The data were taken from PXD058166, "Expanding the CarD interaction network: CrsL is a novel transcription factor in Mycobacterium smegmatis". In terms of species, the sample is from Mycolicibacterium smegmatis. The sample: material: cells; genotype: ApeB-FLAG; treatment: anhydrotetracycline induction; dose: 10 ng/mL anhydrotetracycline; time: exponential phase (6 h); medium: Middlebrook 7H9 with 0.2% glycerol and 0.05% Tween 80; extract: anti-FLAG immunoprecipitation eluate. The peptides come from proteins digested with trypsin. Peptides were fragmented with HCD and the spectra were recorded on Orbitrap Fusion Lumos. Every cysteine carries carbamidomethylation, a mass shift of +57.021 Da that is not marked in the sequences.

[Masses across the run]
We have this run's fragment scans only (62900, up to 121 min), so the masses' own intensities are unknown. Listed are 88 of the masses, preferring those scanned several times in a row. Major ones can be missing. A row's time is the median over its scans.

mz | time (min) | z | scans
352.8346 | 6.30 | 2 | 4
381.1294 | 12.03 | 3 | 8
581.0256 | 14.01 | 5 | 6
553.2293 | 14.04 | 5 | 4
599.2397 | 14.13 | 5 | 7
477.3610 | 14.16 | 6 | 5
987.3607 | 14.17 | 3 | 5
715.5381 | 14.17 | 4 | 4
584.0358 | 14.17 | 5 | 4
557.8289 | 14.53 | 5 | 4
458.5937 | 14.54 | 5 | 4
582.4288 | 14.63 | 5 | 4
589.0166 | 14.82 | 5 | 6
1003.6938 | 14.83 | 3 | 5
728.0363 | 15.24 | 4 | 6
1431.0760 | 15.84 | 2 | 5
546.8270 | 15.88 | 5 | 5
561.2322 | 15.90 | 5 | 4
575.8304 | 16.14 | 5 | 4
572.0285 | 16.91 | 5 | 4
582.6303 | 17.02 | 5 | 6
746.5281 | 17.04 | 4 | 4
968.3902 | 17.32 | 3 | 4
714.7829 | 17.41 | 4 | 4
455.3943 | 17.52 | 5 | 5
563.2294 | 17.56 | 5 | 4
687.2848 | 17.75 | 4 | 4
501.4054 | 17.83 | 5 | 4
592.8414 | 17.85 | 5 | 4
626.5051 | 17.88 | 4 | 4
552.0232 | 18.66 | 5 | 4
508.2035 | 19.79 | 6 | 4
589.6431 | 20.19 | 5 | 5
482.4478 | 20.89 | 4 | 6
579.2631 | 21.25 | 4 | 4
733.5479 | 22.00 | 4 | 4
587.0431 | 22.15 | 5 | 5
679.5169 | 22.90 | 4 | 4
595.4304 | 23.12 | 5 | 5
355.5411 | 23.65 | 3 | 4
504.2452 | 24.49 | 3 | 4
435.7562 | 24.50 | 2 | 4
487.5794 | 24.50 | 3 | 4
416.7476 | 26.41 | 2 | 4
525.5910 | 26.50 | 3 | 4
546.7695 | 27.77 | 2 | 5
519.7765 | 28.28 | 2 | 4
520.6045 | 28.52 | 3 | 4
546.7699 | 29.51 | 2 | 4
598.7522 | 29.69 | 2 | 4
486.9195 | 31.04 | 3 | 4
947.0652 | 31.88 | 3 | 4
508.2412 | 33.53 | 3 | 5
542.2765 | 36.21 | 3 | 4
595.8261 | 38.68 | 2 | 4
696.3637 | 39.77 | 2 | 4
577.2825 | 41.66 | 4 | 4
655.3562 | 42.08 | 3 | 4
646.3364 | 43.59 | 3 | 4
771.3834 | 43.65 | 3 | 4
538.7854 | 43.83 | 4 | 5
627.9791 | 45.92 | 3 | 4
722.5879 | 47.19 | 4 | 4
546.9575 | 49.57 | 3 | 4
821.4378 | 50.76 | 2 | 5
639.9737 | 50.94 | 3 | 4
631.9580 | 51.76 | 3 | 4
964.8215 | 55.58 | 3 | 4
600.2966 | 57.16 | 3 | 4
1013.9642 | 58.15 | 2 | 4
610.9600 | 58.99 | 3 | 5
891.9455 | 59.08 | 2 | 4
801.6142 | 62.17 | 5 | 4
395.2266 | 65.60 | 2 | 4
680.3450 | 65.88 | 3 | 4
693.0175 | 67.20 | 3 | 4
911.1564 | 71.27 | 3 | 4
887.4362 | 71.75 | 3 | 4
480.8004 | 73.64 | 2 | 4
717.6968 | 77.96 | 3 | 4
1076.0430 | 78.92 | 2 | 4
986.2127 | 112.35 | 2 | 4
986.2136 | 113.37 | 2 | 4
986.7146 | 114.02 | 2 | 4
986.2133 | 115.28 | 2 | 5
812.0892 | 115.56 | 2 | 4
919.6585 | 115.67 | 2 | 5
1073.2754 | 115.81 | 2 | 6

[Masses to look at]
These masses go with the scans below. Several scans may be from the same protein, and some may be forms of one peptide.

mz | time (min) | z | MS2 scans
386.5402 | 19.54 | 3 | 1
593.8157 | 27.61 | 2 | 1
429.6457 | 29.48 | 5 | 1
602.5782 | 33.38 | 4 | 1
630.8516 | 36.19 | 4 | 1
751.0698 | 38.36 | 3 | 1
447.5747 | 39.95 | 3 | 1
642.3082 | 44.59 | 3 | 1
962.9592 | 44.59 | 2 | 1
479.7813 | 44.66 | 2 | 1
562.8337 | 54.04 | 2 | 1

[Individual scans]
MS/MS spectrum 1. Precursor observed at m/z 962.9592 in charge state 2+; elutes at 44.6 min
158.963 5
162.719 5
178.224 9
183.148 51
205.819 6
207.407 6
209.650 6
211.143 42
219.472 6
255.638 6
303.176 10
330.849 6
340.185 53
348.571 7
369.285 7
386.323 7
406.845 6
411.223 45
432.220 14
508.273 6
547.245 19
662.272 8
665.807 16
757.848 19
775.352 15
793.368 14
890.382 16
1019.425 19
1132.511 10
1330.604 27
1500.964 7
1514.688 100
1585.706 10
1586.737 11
What it could be:
1. PLEAPSPTLEDLDDEQR 99%
Identified fragments:
183.148  a2
211.143  b2
303.176  y2
340.185  b3
411.223  b4
432.220  y3
508.273  b5
547.245  y4
662.272  y5
665.807  y11^2
757.848  y13^2
775.352  y6
793.368  y14^2
890.382  y7
1019.425  y8
1132.511  y9
1330.604  y11
1514.688  y13

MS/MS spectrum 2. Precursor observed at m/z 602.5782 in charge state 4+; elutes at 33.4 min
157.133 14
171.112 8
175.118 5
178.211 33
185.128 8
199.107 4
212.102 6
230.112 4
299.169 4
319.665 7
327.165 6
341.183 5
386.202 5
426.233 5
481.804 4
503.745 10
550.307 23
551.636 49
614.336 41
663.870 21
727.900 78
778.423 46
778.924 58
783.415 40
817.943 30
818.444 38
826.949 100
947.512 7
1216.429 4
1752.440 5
What it could be:
1. ALGQQTGVPTGAVQAVTFHAAARR 90%
Identified fragments:
157.133  a2
171.112  LG internal
175.118  y1
185.128  b2
199.107  PT internal
212.102  QT-H2O internal
230.112  QT internal
299.169  LGQ internal
327.165  PTGA internal
386.202  QTGV internal
426.233  PTGAV internal
550.307  y10^2
551.636  y16^3
614.336  y11^2
663.870  y12^2
727.900  y14^2
778.423  y15^2
778.924  y15^2 iso1
817.943  y16-H2O^2
818.444  y16-H2O^2 iso1
826.949  y16^2

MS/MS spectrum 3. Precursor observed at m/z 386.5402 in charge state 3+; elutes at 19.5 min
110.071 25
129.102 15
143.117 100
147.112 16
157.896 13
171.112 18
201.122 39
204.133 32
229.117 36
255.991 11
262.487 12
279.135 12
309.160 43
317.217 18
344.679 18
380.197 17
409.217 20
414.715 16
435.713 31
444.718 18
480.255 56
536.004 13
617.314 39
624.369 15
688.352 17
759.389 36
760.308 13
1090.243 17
What it could be:
1. AVVEAAHAFSR 99%
Identified fragments:
110.071  imm H
143.117  a2
171.112  b2
201.122  VE-CO internal
229.117  VE internal
309.160  y5^2
344.679  y6^2
380.197  y7^2
409.217  y3
435.713  y8-H2O^2
444.718  y8^2
480.255  y4
617.314  y5
688.352  y6
759.389  y7

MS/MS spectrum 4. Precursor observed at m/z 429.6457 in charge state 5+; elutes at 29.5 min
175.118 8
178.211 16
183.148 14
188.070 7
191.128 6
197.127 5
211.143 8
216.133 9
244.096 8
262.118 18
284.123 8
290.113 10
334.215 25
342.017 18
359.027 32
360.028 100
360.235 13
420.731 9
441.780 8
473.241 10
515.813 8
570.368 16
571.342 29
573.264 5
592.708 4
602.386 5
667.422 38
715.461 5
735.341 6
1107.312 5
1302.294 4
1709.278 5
What it could be:
1. PLTPADVHNVAFSKPPIGKR 90%
Identified fragments:
175.118  y1
183.148  a2
211.143  b2
284.123  PAD internal
334.215  y6^2
360.235  y3
441.780  y8^2
473.241  b9^2
570.368  y5
667.422  y6

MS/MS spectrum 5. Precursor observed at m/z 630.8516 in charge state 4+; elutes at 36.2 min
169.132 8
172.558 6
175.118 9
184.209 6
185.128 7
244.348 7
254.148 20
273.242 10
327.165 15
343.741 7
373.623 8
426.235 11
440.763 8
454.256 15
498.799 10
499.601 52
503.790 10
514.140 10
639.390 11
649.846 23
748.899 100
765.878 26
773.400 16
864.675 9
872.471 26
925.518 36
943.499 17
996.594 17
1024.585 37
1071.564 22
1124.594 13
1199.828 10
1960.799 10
What it could be:
1. LRALGQQTGVPTGAVQAVTFHAAAR 90%
Identified fragments:
175.118  y1
185.128  AL internal
254.148  GVP internal
327.165  PTGA internal
426.235  b8-NH3^2
454.256  b9-H2O^2
499.601  y15^3
503.790  b10-H2O^2
639.390  b6
649.846  y13^2
748.899  y15^2
773.400  y7
872.471  y8
925.518  b9
943.499  y9
996.594  a10
1024.585  b10
1071.564  y10

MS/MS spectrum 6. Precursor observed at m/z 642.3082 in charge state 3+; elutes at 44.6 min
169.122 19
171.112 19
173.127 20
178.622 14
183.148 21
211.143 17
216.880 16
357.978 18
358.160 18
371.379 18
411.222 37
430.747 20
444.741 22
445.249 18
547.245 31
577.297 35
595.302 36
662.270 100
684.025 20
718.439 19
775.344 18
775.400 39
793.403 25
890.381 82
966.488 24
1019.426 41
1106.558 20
The same neutral mass as scan 1, at another charge and at about the same time. Shared peaks include that scan's b2, b4, y4, y5, y7 and y8.
What it could be:
1. PLEAPSPTLEDLDDEQR 99%
Identified fragments:
183.148  a2
211.143  b2
358.160  LED internal
411.222  b4
547.245  y4
577.297  b6-H2O
595.302  b6
662.270  y5
775.400  b8-H2O
793.403  b8
890.381  y7
1019.426  y8

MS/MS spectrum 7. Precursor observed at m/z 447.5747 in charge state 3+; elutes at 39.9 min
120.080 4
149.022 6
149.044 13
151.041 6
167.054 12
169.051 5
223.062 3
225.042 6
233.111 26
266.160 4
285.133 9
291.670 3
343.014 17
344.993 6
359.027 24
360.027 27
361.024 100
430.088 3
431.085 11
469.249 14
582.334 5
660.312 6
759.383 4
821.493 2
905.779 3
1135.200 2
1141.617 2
What it could be:
1. FHLFDVIGQHK 90%
Identified fragments:
120.080  imm F
266.160  y2-H2O
285.133  b2
291.670  y5^2
469.249  y4
582.334  y5
660.312  b5
759.383  b6

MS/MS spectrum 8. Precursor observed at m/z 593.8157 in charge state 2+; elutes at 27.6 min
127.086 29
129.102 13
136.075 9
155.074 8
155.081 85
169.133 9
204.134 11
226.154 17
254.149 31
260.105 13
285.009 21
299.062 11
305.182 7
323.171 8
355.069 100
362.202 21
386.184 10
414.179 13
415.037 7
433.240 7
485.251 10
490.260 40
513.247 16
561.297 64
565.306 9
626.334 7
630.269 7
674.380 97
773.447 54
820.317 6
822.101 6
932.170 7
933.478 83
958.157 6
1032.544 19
What it could be:
1. GPVCVLAGAGTGK 99%
Identified fragments:
127.086  a2
129.102  y1-H2O
155.081  b2
204.134  y2
226.154  a3
254.149  b3
260.105  VC internal
305.182  y3
362.202  y4
386.184  a4
414.179  b4
433.240  y5
485.251  a5
490.260  y6
513.247  b5
561.297  y7
565.306  y12^2
626.334  b6
674.380  y8
773.447  y9
933.478  y10
1032.544  y11

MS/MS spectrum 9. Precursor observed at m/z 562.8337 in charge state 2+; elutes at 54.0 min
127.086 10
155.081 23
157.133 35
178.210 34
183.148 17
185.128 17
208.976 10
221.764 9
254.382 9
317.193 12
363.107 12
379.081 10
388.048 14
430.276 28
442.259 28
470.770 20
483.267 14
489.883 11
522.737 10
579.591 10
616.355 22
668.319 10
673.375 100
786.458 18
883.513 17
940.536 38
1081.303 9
What it could be:
1. ALGPIGWIAAR 99%
Identified fragments:
127.086  GP-CO internal
155.081  GP internal
157.133  a2
185.128  b2
317.193  y3
430.276  y4
442.259  y8^2
470.770  y9^2
616.355  y5
673.375  y6
786.458  y7
883.513  y8
940.536  y9

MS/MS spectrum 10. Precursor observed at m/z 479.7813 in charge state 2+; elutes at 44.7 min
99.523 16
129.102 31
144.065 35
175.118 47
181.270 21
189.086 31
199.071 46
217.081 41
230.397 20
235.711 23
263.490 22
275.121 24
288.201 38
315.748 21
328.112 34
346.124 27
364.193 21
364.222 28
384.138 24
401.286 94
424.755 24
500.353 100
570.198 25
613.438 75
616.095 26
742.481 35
What it could be:
1. DTELVILR 99%
Identified fragments:
175.118  y1
189.086  a2
199.071  b2-H2O
217.081  b2
288.201  y2
328.112  b3-H2O
346.124  b3
401.286  y3
500.353  y4
613.438  y5
742.481  y6

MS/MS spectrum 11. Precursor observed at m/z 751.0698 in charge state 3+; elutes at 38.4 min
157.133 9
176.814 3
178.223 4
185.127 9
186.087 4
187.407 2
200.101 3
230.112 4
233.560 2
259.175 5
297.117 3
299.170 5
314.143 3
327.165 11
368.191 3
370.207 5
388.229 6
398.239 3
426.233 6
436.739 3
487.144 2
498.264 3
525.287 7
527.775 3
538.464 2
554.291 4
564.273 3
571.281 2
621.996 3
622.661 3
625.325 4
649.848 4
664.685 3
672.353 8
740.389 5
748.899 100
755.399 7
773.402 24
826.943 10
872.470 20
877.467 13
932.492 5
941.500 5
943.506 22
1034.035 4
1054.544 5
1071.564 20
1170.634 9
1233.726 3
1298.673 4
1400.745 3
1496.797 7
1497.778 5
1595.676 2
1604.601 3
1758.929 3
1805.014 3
Against scan 2, the neutral mass is about 156.10 Da lighter. The peaks in common include scan 2's b2. Shifted by that mass, divided by the ion's charge: that scan's y14^2 to 649.848 (y13^2 here), y16^2 to 748.899 (y15^2 here).
What it could be:
1. ALGQQTGVPTGAVQAVTFHAAAR 99%
Identified fragments:
157.133  a2
185.127  b2
186.087  GQ internal
200.101  QA internal
230.112  QT internal
299.170  LGQ internal
314.143  GQQ internal
327.165  PTGA internal
370.207  b4
388.229  y4
398.239  VQAV internal
426.233  PTGAV internal
436.739  y8^2
498.264  b5
525.287  y5
527.775  y10-NH3^2
554.291  PTGAVQ internal
649.848  y13^2
672.353  y6
740.389  y15-NH3^2
748.899  y15^2
755.399  b8
773.402  y7
826.943  y17^2
872.470  y8
877.467  y18^2
932.492  b19^2
941.500  y19^2
943.506  y9
1034.035  y21^2
1054.544  y10-NH3
1071.564  y10
1170.634  y11
1496.797  y15

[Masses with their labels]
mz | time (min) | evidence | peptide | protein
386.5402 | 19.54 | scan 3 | AVVEAAHAFSR | NAD(P) transhydrogenase subunit alpha (I7FCH0)
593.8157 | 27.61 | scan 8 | GPVCVLAGAGTGK | ATP-dependent DNA helicase UvrD2 (A0QTT0)
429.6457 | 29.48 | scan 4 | PLTPADVHNVAFSKPPIGKR | wag31
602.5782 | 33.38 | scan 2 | ALGQQTGVPTGAVQAVTFHAAARR | ATP-dependent DNA helicase UvrD2 (A0QTT0)
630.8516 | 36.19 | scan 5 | LRALGQQTGVPTGAVQAVTFHAAAR | ATP-dependent DNA helicase UvrD2 (A0QTT0)
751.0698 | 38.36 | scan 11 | ALGQQTGVPTGAVQAVTFHAAAR | ATP-dependent DNA helicase UvrD2 (A0QTT0)
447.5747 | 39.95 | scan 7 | FHLFDVIGQHK | Carboxymuconolactone decarboxylase (I7G4D8)
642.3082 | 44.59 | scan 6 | PLEAPSPTLEDLDDEQR | ATP-dependent DNA helicase UvrD2 (A0QTT0)
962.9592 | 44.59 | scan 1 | PLEAPSPTLEDLDDEQR | ATP-dependent DNA helicase UvrD2 (A0QTT0)
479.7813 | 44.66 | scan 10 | DTELVILR | Carboxymuconolactone decarboxylase (I7G4D8)
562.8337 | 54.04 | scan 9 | ALGPIGWIAAR | Carboxymuconolactone decarboxylase (I7G4D8)

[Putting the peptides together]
- Scans 1, 2, 5, 6, 8 and 11: 5 peptides of ATP-dependent DNA helicase UvrD2 (MSMEG_1952, A0QTT0). These scans cover residues 12-28, 36-48 and 87-112 of its 716 residues.
- Scans 7, 9 and 10: 3 peptides of Carboxymuconolactone decarboxylase (MSMEI_0884, I7G4D8). These scans cover residues 20-30, 41-51 and 74-81 of its 186 residues.